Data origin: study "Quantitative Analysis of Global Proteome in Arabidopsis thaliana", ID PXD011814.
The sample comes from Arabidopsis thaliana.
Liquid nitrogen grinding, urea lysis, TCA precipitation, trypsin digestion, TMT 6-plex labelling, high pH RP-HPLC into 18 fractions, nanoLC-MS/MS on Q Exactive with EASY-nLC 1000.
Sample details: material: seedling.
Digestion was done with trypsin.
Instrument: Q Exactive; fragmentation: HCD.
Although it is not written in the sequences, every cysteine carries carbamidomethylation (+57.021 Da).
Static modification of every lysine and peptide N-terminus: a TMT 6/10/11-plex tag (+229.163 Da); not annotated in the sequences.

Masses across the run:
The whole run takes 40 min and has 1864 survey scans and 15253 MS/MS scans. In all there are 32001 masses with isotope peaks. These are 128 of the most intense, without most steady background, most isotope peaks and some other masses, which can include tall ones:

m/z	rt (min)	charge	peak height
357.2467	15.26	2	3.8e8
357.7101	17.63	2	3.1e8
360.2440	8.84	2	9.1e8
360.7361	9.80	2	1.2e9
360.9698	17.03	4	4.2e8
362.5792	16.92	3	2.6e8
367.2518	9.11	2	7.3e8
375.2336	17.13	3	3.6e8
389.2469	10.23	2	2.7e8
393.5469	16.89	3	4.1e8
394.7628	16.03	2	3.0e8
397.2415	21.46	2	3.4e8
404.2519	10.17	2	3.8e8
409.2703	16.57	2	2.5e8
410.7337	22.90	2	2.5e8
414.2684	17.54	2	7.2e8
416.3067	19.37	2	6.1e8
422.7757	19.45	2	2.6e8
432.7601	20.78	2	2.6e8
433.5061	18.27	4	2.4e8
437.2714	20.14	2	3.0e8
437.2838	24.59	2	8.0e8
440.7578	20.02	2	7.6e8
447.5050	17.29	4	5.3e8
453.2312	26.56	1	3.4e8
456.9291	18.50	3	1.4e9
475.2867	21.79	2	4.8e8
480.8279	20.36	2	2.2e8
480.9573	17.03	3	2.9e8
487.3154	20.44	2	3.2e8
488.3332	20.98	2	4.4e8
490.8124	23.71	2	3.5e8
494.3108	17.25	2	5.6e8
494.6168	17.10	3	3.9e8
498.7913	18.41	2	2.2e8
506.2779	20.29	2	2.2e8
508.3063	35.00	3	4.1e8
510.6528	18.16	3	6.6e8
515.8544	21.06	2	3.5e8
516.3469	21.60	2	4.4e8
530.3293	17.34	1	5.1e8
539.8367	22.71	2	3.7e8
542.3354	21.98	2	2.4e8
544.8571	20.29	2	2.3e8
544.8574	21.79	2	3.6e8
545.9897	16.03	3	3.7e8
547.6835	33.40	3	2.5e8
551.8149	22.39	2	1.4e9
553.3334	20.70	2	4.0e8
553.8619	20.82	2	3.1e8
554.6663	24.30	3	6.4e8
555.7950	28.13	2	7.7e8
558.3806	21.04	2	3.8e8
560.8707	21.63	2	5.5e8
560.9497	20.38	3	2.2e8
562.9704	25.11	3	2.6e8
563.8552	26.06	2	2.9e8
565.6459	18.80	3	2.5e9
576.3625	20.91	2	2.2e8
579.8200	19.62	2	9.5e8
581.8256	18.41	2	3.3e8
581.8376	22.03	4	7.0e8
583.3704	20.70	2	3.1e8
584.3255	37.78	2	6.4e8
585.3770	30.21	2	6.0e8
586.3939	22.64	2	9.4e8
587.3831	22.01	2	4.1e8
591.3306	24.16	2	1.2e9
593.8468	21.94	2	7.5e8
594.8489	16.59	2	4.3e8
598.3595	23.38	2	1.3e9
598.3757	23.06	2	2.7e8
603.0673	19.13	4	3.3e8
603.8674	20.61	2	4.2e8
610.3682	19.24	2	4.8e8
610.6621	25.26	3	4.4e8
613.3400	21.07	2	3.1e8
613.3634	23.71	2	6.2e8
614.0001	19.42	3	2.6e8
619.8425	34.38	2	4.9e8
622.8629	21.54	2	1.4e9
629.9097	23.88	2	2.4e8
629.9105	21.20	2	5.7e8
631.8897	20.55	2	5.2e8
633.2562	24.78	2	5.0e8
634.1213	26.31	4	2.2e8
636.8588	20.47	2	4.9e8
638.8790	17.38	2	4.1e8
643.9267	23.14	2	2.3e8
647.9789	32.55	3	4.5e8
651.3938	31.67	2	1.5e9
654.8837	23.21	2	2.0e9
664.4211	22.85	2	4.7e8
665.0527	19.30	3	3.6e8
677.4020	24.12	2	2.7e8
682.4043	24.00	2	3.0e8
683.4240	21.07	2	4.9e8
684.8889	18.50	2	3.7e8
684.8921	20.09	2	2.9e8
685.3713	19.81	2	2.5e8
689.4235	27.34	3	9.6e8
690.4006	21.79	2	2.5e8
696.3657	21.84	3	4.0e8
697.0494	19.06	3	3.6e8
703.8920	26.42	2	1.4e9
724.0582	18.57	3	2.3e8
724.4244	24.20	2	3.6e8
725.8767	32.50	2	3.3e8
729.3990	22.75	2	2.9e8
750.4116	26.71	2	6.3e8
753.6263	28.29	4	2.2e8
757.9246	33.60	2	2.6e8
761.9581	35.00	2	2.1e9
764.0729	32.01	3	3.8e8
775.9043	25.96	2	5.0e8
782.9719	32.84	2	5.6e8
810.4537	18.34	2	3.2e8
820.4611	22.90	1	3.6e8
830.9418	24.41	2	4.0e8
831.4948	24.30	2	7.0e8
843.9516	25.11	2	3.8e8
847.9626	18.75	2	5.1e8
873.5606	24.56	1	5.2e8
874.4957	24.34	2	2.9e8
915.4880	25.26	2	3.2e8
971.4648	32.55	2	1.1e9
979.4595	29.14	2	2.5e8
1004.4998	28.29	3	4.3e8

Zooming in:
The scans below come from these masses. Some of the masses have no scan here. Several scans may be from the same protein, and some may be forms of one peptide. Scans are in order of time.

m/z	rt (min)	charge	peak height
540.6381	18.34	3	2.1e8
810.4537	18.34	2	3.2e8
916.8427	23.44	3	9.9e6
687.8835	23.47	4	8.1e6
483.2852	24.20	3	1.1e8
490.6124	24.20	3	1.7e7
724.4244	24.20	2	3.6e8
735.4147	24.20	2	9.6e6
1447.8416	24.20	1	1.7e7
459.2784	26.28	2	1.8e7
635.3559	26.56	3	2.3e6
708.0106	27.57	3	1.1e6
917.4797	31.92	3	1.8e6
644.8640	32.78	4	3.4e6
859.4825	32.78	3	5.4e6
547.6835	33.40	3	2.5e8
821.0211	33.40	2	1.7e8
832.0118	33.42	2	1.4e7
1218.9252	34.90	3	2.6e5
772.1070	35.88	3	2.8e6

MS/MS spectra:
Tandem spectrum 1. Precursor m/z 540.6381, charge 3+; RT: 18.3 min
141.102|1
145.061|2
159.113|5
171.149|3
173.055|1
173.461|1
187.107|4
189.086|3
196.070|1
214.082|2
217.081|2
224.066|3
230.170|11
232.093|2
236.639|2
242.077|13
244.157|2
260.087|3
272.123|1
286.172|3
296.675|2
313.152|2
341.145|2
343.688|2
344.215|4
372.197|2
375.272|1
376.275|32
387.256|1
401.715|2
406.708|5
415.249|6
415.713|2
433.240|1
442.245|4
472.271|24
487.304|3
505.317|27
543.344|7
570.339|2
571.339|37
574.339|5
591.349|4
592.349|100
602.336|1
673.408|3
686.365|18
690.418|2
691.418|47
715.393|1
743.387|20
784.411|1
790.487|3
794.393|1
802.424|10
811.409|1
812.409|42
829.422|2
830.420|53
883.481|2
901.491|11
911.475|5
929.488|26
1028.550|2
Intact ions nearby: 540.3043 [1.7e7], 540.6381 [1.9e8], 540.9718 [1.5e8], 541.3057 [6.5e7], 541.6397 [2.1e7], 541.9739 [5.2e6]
Explained peaks: 376.28 (y1), 505.32 (y2), 592.35 (y3), 296.68 (y3 2+), 691.42 (y4), 790.49 (y5), 344.22 (b1), 415.25 (b2), 472.27 (b3), 571.34 (b4), 686.37 (b5), 743.39 (b6), 830.42 (b7), 929.49 (b8), 1028.55 (b9), 487.30 (y2-H2O), 244.16 (y2-H2O 2+), 574.34 (y3-H2O), 673.41 (y4-H2O), 812.41 (b7-H2O), 911.48 (b8-H2O), 387.26 (a2), 543.34 (a4), 715.39 (a6), 802.42 (a7), 901.49 (a8), 145.06 (internal GS), 159.11 (internal SV-CO), 173.06 (internal N(+0.98)G), 187.11 (internal SV), 189.09 (internal SE-CO), 217.08 (internal SE), 242.08 (internal N(+0.98)GS-H2O), 260.09 (internal N(+0.98)GS), 272.12 (internal GVN(+0.98)), 230.17 (intact tag)
Peptide candidates:
1. NAGVN(+0.98)GSVVSEK, 99%
Protein: Chaperonin 60 subunit beta 1, chloroplastic (CPN60B1, P21240) (or a close relative)

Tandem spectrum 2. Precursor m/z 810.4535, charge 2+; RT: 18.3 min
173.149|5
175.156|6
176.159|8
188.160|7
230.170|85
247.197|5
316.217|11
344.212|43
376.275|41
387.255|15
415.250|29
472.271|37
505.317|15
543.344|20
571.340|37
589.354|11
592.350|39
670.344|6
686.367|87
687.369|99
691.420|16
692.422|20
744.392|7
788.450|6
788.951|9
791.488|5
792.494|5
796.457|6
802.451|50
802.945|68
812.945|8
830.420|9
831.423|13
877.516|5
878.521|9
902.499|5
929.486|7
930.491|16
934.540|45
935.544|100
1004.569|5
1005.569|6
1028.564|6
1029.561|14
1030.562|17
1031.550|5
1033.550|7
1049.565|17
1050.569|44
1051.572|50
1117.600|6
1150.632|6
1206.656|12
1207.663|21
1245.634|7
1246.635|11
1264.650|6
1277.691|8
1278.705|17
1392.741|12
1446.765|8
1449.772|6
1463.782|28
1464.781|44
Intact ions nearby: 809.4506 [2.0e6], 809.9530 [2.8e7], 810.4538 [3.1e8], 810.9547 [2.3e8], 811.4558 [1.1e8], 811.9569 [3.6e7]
Same neutral mass as scan 1, at another charge and at about the same time. Recurring here: that scan's b5, b7, b8, b9, y1, y2, y3 and y4.
Explained peaks: 376.28 (y1), 505.32 (y2), 592.35 (y3), 691.42 (y4), 877.52 (y6), 934.54 (y7), 1049.57 (y8), 344.21 (b1), 415.25 (b2), 472.27 (b3), 571.34 (b4), 686.37 (b5), 830.42 (b7), 929.49 (b8), 1028.56 (b9), 1031.55 (y8-H2O), 316.22 (a1), 387.26 (a2), 543.34 (a4), 230.17 (intact tag)
Peptide candidates:
1. NAGVN(+0.98)GSVVSEK, 99%
Protein: Chaperonin 60 subunit beta 1, chloroplastic (CPN60B1, P21240) (or a close relative)

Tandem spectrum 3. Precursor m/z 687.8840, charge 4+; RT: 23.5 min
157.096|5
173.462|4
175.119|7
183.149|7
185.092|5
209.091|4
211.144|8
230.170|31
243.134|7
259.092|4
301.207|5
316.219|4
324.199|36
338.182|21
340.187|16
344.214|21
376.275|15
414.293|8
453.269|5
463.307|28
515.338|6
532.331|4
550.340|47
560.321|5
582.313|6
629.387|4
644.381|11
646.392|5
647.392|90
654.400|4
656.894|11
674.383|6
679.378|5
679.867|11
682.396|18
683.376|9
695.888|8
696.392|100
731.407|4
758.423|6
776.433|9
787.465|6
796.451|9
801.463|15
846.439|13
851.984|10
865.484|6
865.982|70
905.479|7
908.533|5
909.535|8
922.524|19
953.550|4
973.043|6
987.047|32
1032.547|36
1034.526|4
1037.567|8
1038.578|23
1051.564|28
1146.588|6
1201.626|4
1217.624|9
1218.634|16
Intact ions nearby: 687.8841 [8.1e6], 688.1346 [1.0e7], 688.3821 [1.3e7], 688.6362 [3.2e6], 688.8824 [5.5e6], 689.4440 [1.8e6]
Explained peaks: 376.28 (y1), 463.31 (y2), 550.34 (y3), 647.39 (y4), 324.20 (y4 2+), 776.43 (y5), 905.48 (y6), 679.38 (y10 2+), 908.53 (y12 2+), 301.21 (b1), 414.29 (b2), 515.34 (b3), 644.38 (b4), 731.41 (b5), 846.44 (b6), 1034.53 (b8), 696.39 (b9 2+), 801.46 (b11 2+), 865.98 (b12 2+), 922.52 (b13 2+), 987.05 (b14 2+), 1051.56 (b15 2+), 532.33 (y3-H2O), 629.39 (y4-H2O), 758.42 (y5-H2O), 683.38 (precursor-H2O 4+), 157.10 (internal PS-CO), 183.15 (internal PL-CO), 185.09 (internal PS), 211.14 (internal PL), 243.13 (internal LE), 259.09 (internal EE), 340.19 (internal PLE), 453.27 (internal PLEI), 582.31 (internal PLEIE), 230.17 (intact tag)
Peptide candidates:
1. ALTESDSTKPLEIEEPSSK, 99%
Protein: LOW protein: ammonium transporter 1-like protein (C24_LOCUS23720, A0A5S9Y9A0)

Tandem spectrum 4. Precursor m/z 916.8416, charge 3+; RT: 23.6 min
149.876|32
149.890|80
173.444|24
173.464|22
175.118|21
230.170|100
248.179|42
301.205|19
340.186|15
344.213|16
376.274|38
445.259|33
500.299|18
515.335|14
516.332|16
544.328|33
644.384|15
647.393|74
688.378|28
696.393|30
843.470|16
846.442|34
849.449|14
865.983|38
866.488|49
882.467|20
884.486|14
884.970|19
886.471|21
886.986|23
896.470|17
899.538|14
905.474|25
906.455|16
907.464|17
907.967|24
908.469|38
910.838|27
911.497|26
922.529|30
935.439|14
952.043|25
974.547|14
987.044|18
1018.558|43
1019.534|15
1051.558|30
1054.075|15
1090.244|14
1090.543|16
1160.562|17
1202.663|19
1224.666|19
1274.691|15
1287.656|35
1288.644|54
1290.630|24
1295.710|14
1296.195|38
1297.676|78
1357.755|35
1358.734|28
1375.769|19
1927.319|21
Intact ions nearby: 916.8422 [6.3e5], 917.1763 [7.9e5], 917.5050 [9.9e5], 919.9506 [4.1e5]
Same neutral mass as scan 3, at another charge and at about the same time. Recurring here: scan 3's b9 2+, b12 2+, b13 2+, b14 2+, b15 2+, y1, y4 and y6.
Explained peaks: 376.27 (y1), 647.39 (y4), 905.47 (y6), 1018.56 (y7), 1357.76 (y10), 952.04 (y13 2+), 1224.67 (y18 2+), 301.21 (b1), 515.34 (b3), 644.38 (b4), 846.44 (b6), 696.39 (b9 2+), 865.98 (b12 2+), 922.53 (b13 2+), 987.04 (b14 2+), 1051.56 (b15 2+), 899.54 (y12-H2O 2+), 910.84 (precursor-H2O 3+), 340.19 (internal PLE), 230.17 (intact tag), 866.49 (b12 2+ isotope)
Peptide candidates:
1. ALTESDSTKPLEIEEPSSK, 99%
Protein: LOW protein: ammonium transporter 1-like protein (C24_LOCUS23720, A0A5S9Y9A0)

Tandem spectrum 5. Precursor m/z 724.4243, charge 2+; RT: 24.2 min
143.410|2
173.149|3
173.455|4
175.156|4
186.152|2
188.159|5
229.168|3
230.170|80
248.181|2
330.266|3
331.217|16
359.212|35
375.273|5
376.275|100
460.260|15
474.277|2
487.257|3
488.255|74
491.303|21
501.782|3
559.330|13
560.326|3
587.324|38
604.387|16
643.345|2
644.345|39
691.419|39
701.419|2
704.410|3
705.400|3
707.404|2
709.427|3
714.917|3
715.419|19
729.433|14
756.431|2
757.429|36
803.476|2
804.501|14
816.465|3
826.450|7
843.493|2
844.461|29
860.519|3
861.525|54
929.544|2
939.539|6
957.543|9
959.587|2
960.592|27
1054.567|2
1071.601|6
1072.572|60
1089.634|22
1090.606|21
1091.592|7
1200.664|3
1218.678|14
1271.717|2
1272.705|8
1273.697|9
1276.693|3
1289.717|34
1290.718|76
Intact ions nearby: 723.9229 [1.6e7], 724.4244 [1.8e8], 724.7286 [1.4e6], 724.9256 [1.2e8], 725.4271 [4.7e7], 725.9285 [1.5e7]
Explained peaks: 376.28 (y1), 491.30 (y2), 604.39 (y3), 691.42 (y4), 804.50 (y5), 861.53 (y6), 960.59 (y7), 1089.63 (y8), 359.21 (b1), 488.26 (b2), 587.32 (b3), 644.35 (b4), 757.43 (b5), 844.46 (b6), 957.54 (b7), 1072.57 (b8), 474.28 (y2-NH3), 826.45 (b6-H2O), 939.54 (b7-H2O), 1054.57 (b8-H2O), 331.22 (a1), 460.26 (a2), 559.33 (a3), 729.43 (a5), 816.47 (a6), 929.54 (a7), 715.42 (precursor-H2O 2+), 230.17 (intact tag)
Peptide candidates:
1. EEVGLSLDK, 99%
Protein: Chaperonin 60 subunit beta 1, chloroplastic (CPN60B1, P21240) (or a close relative)

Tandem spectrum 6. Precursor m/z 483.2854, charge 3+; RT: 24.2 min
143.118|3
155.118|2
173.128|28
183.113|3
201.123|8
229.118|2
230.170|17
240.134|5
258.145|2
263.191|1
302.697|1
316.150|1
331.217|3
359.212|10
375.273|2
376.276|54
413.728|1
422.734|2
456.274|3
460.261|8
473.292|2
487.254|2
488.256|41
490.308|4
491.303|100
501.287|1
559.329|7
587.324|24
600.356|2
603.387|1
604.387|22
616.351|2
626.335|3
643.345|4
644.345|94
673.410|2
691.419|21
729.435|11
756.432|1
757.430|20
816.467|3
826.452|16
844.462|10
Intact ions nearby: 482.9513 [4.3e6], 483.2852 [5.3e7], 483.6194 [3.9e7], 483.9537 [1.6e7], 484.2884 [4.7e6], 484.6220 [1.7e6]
The same neutral mass as scan 5, in a different charge state and at about the same time. Shared peaks include that scan's b3, b4, b5, b6, y1, y2, y3 and y4.
Explained peaks: 376.28 (y1), 491.30 (y2), 604.39 (y3), 302.70 (y3 2+), 691.42 (y4), 359.21 (b1), 488.26 (b2), 587.32 (b3), 644.35 (b4), 757.43 (b5), 844.46 (b6), 473.29 (y2-H2O), 673.41 (y4-H2O), 626.34 (b4-H2O), 826.45 (b6-H2O), 331.22 (a1), 460.26 (a2), 559.33 (a3), 616.35 (a4), 729.44 (a5), 816.47 (a6), 173.13 (internal LS-CO), 183.11 (internal LS-H2O), 201.12 (internal LS), 229.12 (internal EV), 240.13 (internal GLS-H2O), 258.15 (internal GLS), 316.15 (internal SLD), 230.17 (intact tag)
Peptide candidates:
1. EEVGLSLDK, 99%
Protein: Chaperonin 60 subunit beta 1, chloroplastic (CPN60B1, P21240) (or a close relative)

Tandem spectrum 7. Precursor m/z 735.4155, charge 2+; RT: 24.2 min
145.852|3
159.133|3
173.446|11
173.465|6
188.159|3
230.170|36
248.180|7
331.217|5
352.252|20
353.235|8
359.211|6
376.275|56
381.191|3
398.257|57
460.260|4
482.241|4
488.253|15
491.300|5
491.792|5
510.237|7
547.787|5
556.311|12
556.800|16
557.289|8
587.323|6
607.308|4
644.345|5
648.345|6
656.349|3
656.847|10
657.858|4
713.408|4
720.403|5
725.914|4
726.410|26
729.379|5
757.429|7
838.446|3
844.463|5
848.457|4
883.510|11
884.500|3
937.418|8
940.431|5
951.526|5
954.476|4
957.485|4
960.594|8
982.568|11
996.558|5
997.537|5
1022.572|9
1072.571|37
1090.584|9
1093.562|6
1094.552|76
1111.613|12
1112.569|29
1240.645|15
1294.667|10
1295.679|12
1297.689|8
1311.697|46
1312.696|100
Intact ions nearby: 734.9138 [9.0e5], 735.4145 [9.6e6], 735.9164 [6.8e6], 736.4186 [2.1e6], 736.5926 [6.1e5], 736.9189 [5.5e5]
Relative to scan 6, the neutral mass is about 21.98 Da heavier. Shared peaks include scan 6's b1, b2, b3, b4, b5, b6 and y1. Shifted by that mass: scan 6's y4 to 713.41.
Explained peaks: 376.28 (y1), 713.41 (y4), 883.51 (y6), 982.57 (y7), 491.79 (y7 2+), 1111.61 (y8), 556.31 (y8 2+), 359.21 (b1), 488.25 (b2), 587.32 (b3), 644.35 (b4), 757.43 (b5), 844.46 (b6), 1094.55 (b8), 331.22 (a1), 460.26 (a2), 726.41 (precursor-H2O 2+), 230.17 (intact tag)
Peptide candidates:
1. EEVGLSLDK plus a sodium ion in place of a proton (+21.982 Da), site not determined, 90%
Protein: Chaperonin 60 subunit beta 1, chloroplastic (CPN60B1, P21240) (or a close relative)

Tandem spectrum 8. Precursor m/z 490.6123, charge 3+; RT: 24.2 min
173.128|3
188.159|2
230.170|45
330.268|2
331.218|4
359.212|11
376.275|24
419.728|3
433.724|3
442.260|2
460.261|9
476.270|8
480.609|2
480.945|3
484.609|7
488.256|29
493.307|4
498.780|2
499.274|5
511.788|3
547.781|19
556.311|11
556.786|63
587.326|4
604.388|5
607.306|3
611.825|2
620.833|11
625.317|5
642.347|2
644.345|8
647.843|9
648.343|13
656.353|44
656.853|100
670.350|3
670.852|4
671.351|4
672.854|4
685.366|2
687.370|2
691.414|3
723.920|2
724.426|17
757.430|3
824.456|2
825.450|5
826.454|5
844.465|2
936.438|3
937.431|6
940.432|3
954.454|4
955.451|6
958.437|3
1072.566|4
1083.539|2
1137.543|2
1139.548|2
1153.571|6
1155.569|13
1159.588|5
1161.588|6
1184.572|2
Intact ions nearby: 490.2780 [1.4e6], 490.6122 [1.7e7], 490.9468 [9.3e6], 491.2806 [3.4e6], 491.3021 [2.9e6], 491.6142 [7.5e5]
The same neutral mass as scan 7, in a different charge state and at about the same time. The peaks in common include scan 7's b1, b2, b3, b4, b5, b6, y1 and y8 2+.
Explained peaks: 376.28 (y1), 442.26 (y6 2+), 556.31 (y8 2+), 359.21 (b1), 488.26 (b2), 587.33 (b3), 644.35 (b4), 757.43 (b5), 844.47 (b6), 826.45 (b6-H2O), 331.22 (a1), 460.26 (a2), 484.61 (precursor-H2O 3+), 230.17 (intact tag)
Peptide candidates:
1. EEVGLSLDK plus a sodium ion in place of a proton (+21.982 Da), site not determined, 90%
Protein: Chaperonin 60 subunit beta 1, chloroplastic (CPN60B1, P21240) (or a close relative)

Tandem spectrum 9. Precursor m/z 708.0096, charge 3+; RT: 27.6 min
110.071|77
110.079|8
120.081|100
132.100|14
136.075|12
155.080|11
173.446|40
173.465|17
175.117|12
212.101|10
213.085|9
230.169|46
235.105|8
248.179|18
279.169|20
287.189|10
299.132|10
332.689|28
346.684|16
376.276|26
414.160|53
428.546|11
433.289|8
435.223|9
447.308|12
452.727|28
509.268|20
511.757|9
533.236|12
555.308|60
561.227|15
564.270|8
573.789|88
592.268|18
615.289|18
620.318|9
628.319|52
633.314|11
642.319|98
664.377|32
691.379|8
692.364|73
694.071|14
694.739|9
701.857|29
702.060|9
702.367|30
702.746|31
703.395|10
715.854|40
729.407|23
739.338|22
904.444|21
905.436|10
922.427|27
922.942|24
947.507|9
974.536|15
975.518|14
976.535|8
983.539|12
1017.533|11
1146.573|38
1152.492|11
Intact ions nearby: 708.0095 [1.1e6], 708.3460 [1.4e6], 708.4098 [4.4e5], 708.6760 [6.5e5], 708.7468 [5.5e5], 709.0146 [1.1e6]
Explained peaks: 132.10 (y1), 279.17 (y2), 287.19 (b1), 555.31 (b5), 692.36 (b6), 346.68 (b6 2+), 904.44 (b8), 452.73 (b8 2+), 1017.53 (b9), 509.27 (b9 2+), 1146.57 (b10), 573.79 (b10 2+), 642.32 (b11 2+), 715.85 (b12 2+), 922.43 (b17 2+), 633.31 (b11-H2O 2+), 155.08 (internal PG), 212.10 (internal PGG), 213.09 (internal PD), 299.13 (internal PGGS), 414.16 (internal PGGSD), 561.23 (internal PGGSDF), 592.27 (internal PDLEH), 739.34 (internal PDLEHF), 110.07 (imm H), 120.08 (imm F), 230.17 (intact tag)
Peptide candidates:
1. GPGGGHPDLEHFPGGSDFI, 99%
Protein: Probable proteasome inhibitor (At3g53970, Q9M330)

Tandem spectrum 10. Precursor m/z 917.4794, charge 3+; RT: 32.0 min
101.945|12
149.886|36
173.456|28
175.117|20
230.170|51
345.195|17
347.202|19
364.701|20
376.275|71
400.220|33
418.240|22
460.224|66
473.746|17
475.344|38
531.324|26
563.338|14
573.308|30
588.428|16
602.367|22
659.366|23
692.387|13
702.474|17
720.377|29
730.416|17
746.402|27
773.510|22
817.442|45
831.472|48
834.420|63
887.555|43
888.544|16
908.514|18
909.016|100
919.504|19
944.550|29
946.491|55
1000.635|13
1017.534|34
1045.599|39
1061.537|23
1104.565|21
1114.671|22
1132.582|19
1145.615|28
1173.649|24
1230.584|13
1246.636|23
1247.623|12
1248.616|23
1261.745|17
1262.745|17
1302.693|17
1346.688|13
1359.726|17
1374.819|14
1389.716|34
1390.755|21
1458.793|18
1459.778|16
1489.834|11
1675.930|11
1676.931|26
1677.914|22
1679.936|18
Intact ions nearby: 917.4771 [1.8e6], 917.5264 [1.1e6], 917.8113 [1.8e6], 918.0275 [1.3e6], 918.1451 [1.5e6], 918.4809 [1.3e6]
Explained peaks: 175.12 (y1), 347.20 (y3), 418.24 (y4), 602.37 (y6), 730.42 (y7), 831.47 (y8), 944.55 (y9), 1045.60 (y10), 1173.65 (y11), 1302.69 (y12), 1389.72 (y13), 531.32 (b3), 659.37 (b4), 746.40 (b5), 817.44 (b6), 946.49 (b7), 1017.53 (b8), 1104.57 (b9), 1248.62 (b11), 1230.58 (b11-H2O), 230.17 (intact tag)
Peptide candidates:
1. VAMQSAEASGSLSEQTLTQALATAR, 99%
Protein: Coatomer subunit zeta-3 (At4g08520, Q8H1F4)
Probable second peptide in the scan: DDLFNINANIVK (2+), giving 376.28 (y1), 460.22 (b2), 475.34 (y2), 573.31 (b3), 588.43 (y3), 702.47 (y4), 720.38 (b4), 773.51 (y5), 834.42 (b5), 887.56 (y6), 1000.64 (y7), 1061.54 (b7), 1114.67 (y8), 1132.58 (b8), 1261.75 (y9), 1374.82 (y10)

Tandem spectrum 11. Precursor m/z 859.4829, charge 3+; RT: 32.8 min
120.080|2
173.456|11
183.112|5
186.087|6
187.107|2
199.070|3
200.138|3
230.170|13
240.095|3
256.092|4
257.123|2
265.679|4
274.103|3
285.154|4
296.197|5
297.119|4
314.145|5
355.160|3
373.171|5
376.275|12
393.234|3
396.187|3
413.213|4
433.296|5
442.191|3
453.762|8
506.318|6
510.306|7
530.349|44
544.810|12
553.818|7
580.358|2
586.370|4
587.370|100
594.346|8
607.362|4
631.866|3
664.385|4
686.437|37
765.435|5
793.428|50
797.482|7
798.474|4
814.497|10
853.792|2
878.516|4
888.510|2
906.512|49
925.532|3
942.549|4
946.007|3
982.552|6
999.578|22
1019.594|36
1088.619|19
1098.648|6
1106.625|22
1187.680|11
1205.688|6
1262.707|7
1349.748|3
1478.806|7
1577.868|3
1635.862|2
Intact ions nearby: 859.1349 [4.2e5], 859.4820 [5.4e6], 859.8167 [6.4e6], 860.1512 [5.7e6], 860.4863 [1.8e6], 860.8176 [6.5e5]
Explained peaks: 376.28 (y1), 433.30 (y2), 530.35 (y3), 265.68 (y3 2+), 587.37 (y4), 686.44 (y5), 814.50 (y6), 942.55 (y7), 999.58 (y8), 1098.65 (y9), 393.23 (b1), 506.32 (b2), 607.36 (b3), 664.39 (b4), 793.43 (b5), 906.51 (b6), 1019.59 (b7), 1106.63 (b8), 1205.69 (b9), 1262.71 (b10), 1349.75 (b11), 1478.81 (b12), 1577.87 (b13), 925.53 (y7-NH3), 982.55 (y8-NH3), 888.51 (b6-H2O), 1088.62 (b8-H2O), 1187.68 (b9-H2O), 765.44 (a5), 878.52 (a6), 186.09 (internal GQ), 187.11 (internal SV), 256.09 (internal GSE-H2O), 257.12 (internal QQ), 274.10 (internal GSE), 285.15 (internal VGQ), 314.15 (internal GQQ), 373.17 (internal VGSE), 413.21 (internal VGQQ), 230.17 (intact tag)
Peptide candidates:
1. YLTGEIISVGSEVGQQVGPGK, 99%
Protein: 10 kDa chaperonin 2, chloroplastic (CPN10-2, O80504)

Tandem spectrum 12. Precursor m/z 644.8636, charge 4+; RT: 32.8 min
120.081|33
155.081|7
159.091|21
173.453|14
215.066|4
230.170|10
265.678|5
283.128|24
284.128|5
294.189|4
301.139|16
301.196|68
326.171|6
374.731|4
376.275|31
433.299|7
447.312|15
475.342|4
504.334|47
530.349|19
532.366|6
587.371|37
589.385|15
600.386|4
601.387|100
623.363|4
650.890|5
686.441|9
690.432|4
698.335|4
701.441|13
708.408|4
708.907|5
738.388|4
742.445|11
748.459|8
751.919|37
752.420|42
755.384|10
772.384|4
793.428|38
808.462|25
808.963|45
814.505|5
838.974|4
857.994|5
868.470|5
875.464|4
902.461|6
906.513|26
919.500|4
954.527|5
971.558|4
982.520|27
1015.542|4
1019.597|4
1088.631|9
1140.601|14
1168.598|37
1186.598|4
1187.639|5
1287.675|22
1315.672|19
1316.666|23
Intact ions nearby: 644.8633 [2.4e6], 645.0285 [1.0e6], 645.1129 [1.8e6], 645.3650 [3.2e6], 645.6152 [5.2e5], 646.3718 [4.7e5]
Same neutral mass as scan 11, in a different charge state and at about the same time. The peaks in common include scan 11's b7, y1, y2, y3, y3 2+, y4, y5 and y6.
Explained peaks: 376.28 (y1), 433.30 (y2), 530.35 (y3), 265.68 (y3 2+), 587.37 (y4), 294.19 (y4 2+), 686.44 (y5), 814.51 (y6), 793.43 (b5), 906.51 (b6), 1019.60 (b7), 230.17 (intact tag)
Peptide candidates:
1. YLTGEIISVGSEVGQQVGPGK, 90%
Protein: 10 kDa chaperonin 2, chloroplastic (CPN10-2, O80504)

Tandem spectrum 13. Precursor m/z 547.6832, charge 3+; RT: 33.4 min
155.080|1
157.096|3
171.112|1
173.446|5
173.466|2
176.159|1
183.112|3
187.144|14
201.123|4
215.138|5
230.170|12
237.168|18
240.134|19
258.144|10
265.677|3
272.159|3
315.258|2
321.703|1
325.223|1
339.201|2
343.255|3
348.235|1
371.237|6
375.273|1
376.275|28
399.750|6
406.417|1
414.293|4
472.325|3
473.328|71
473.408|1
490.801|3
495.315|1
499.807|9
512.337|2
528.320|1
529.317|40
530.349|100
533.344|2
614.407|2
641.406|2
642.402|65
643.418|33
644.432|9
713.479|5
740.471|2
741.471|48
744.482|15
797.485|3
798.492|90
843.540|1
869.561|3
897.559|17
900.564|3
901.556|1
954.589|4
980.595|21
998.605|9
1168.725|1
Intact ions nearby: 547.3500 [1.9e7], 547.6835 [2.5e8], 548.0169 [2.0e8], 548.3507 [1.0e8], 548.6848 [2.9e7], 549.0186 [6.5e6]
Explained peaks: 376.28 (y1), 473.33 (y2), 237.17 (y2 2+), 530.35 (y3), 265.68 (y3 2+), 744.48 (y5), 900.56 (y7), 343.26 (b1), 414.29 (b2), 529.32 (b3), 642.40 (b4), 741.47 (b5), 798.49 (b6), 897.56 (b7), 998.61 (b8), 512.34 (y3-H2O), 980.60 (b8-H2O), 315.26 (a1), 614.41 (a4), 713.48 (a5), 869.56 (a7), 155.08 (internal GP), 157.10 (internal VG), 171.11 (internal LG), 183.11 (internal VT-H2O), 187.14 (internal TL-CO), 201.12 (internal VT), 215.14 (internal TL), 240.13 (internal GVT-H2O), 258.14 (internal GVT), 272.16 (internal TLG), 230.17 (intact tag)
Peptide candidates:
1. LADLVGVTLGPK, 99%
Protein: Chaperonin 60 subunit beta 1, chloroplastic (CPN60B1, P21240) (or a close relative)

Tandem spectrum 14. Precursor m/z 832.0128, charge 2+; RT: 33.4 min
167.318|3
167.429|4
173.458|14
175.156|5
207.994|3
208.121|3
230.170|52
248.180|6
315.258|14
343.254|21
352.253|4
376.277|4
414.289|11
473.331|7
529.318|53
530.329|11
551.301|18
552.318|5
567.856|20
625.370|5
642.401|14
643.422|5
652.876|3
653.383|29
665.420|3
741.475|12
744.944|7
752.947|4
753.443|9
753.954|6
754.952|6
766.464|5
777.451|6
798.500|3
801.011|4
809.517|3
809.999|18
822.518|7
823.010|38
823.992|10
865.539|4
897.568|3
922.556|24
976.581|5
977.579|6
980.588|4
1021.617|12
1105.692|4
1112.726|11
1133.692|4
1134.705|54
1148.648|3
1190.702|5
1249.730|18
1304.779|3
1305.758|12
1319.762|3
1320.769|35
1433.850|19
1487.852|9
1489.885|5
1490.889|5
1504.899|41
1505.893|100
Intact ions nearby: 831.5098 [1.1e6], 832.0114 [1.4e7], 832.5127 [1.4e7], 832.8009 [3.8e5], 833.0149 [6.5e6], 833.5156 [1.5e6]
Explained peaks: no assignments
Peptide candidates: no peptide assigned

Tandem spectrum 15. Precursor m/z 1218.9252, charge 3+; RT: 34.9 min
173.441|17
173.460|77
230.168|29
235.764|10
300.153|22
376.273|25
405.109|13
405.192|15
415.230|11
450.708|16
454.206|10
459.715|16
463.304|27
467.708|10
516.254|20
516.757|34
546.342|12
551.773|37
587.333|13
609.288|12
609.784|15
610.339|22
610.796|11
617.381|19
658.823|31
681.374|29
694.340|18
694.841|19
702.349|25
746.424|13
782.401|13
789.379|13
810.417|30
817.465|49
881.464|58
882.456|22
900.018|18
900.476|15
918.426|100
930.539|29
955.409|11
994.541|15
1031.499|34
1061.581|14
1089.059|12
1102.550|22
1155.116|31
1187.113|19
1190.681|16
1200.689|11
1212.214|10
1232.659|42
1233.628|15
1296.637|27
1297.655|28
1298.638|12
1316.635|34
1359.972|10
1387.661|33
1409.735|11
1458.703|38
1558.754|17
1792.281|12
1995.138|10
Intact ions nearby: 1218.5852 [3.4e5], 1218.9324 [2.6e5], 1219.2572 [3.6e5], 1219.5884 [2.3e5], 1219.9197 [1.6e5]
Explained peaks: 376.27 (y1), 463.30 (y2), 610.34 (y3), 681.37 (y4), 810.42 (y5), 881.46 (y6), 994.54 (y7), 1296.64 (y10), 1409.74 (y11), 587.33 (b3), 702.35 (b4), 789.38 (b5), 918.43 (b6), 1031.50 (b7), 1102.55 (b8), 1316.64 (b10), 1387.66 (b11), 1458.70 (b12), 546.34 (y3-CH4SO), 617.38 (y4-CH4SO), 746.42 (y5-CH4SO), 930.54 (y7-CH4SO), 1061.58 (y8-CH4SO), 1298.64 (b10-H2O), 300.15 (internal LAD), 230.17 (intact tag)
Peptide candidates:
1. EVEDSELADVAAVSAGNNDEIGNMIAEAM(+15.99)SK with an M+1 precursor, 98%
Protein: Chaperonin 60 subunit beta 1, chloroplastic (CPN60B1, P21240)

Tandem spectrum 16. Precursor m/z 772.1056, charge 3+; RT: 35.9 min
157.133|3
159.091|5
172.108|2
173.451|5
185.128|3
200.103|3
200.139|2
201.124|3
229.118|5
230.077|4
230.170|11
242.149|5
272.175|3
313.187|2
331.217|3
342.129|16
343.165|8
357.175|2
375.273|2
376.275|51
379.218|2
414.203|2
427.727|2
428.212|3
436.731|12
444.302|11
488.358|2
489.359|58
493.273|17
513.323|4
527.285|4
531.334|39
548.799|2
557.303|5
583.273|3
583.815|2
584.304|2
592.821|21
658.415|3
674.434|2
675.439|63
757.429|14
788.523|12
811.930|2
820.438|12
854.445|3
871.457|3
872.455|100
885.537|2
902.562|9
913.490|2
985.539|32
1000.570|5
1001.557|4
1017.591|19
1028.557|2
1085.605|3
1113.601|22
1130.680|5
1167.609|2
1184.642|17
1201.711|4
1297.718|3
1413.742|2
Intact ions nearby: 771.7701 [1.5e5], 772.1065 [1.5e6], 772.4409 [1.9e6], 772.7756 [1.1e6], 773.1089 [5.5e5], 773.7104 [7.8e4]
Explained peaks: 376.28 (y1), 489.36 (y2), 675.44 (y3), 788.52 (y4), 902.56 (y5), 1017.59 (y6), 1130.68 (y7), 1201.71 (y8), 331.22 (b1), 444.30 (b2), 531.33 (b3), 757.43 (b5), 872.46 (b6), 985.54 (b7), 1113.60 (b8), 1184.64 (b9), 1297.72 (b10), 658.42 (y3-NH3), 885.54 (y5-NH3), 1000.57 (y6-NH3), 513.32 (b3-H2O), 854.45 (b6-H2O), 1167.61 (b9-NH3), 1085.61 (a8), 157.13 (internal AI-CO), 172.11 (internal QA-CO), 185.13 (internal AI), 200.10 (internal QA), 201.12 (internal IS), 229.12 (internal DL), 230.08 (internal DN), 242.15 (internal LQ), 313.19 (internal LQA), 342.13 (internal PED), 357.18 (internal DLQ), 428.21 (internal DLQA), 583.27 (internal PEDLQ), 159.09 (imm W), 230.17 (intact tag)
Peptide candidates:
1. TISPEDLQAIDNLWIK, 99%
Protein: Tetrapyrrole-binding protein, chloroplastic (GUN4, Q9LX31)

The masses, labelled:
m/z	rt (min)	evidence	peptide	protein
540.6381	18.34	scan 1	NAGVN(+0.98)GSVVSEK	CPN60B1 (or a close relative)
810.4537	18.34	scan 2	NAGVN(+0.98)GSVVSEK	CPN60B1 (or a close relative)
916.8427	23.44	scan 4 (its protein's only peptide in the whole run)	ALTESDSTKPLEIEEPSSK	LOW protein: ammonium transporter 1-like protein (A0A5S9Y9A0) (rests on one peptide)
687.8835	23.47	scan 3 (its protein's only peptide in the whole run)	ALTESDSTKPLEIEEPSSK	LOW protein: ammonium transporter 1-like protein (A0A5S9Y9A0) (rests on one peptide)
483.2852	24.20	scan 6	EEVGLSLDK	CPN60B1 (or a close relative)
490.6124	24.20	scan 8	EEVGLSLDK and a sodium ion in place of a proton (+21.982 Da), position not fixed by the fragments	CPN60B1 (or a close relative)
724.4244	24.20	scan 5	EEVGLSLDK	CPN60B1 (or a close relative)
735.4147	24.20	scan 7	EEVGLSLDK with a sodium ion in place of a proton (+21.982 Da); the site is not settled	CPN60B1 (or a close relative)
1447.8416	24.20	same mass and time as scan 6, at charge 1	EEVGLSLDK	CPN60B1 (or a close relative)
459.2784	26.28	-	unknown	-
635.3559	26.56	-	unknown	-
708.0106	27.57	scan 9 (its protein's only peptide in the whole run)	GPGGGHPDLEHFPGGSDFI	At3g53970 (rests on one peptide)
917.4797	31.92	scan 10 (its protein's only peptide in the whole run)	VAMQSAEASGSLSEQTLTQALATAR	At4g08520 (rests on one peptide)
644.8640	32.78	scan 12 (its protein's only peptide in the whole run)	YLTGEIISVGSEVGQQVGPGK	CPN10-2 (rests on one peptide)
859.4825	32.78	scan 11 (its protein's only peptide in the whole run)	YLTGEIISVGSEVGQQVGPGK	CPN10-2 (rests on one peptide)
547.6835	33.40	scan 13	LADLVGVTLGPK	CPN60B1 (or a close relative)
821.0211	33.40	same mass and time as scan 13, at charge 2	LADLVGVTLGPK	CPN60B1 (or a close relative)
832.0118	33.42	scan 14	unknown	-
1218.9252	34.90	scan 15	EVEDSELADVAAVSAGNNDEIGNMIAEAM(+15.99)SK with an M+1 precursor	CPN60B1
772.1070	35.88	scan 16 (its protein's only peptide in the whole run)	TISPEDLQAIDNLWIK	GUN4 (rests on one peptide)

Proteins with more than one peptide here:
- Scans 1, 2, 5, 6, 7, 8, 13 and 15: 4 peptides of Chaperonin 60 subunit beta 1, chloroplastic (CPN60B1, P21240). These scans cover residues 78-89, 192-222, 357-365 and 513-524 of its 600 residues. 3 of the peptides could also come from a close relative.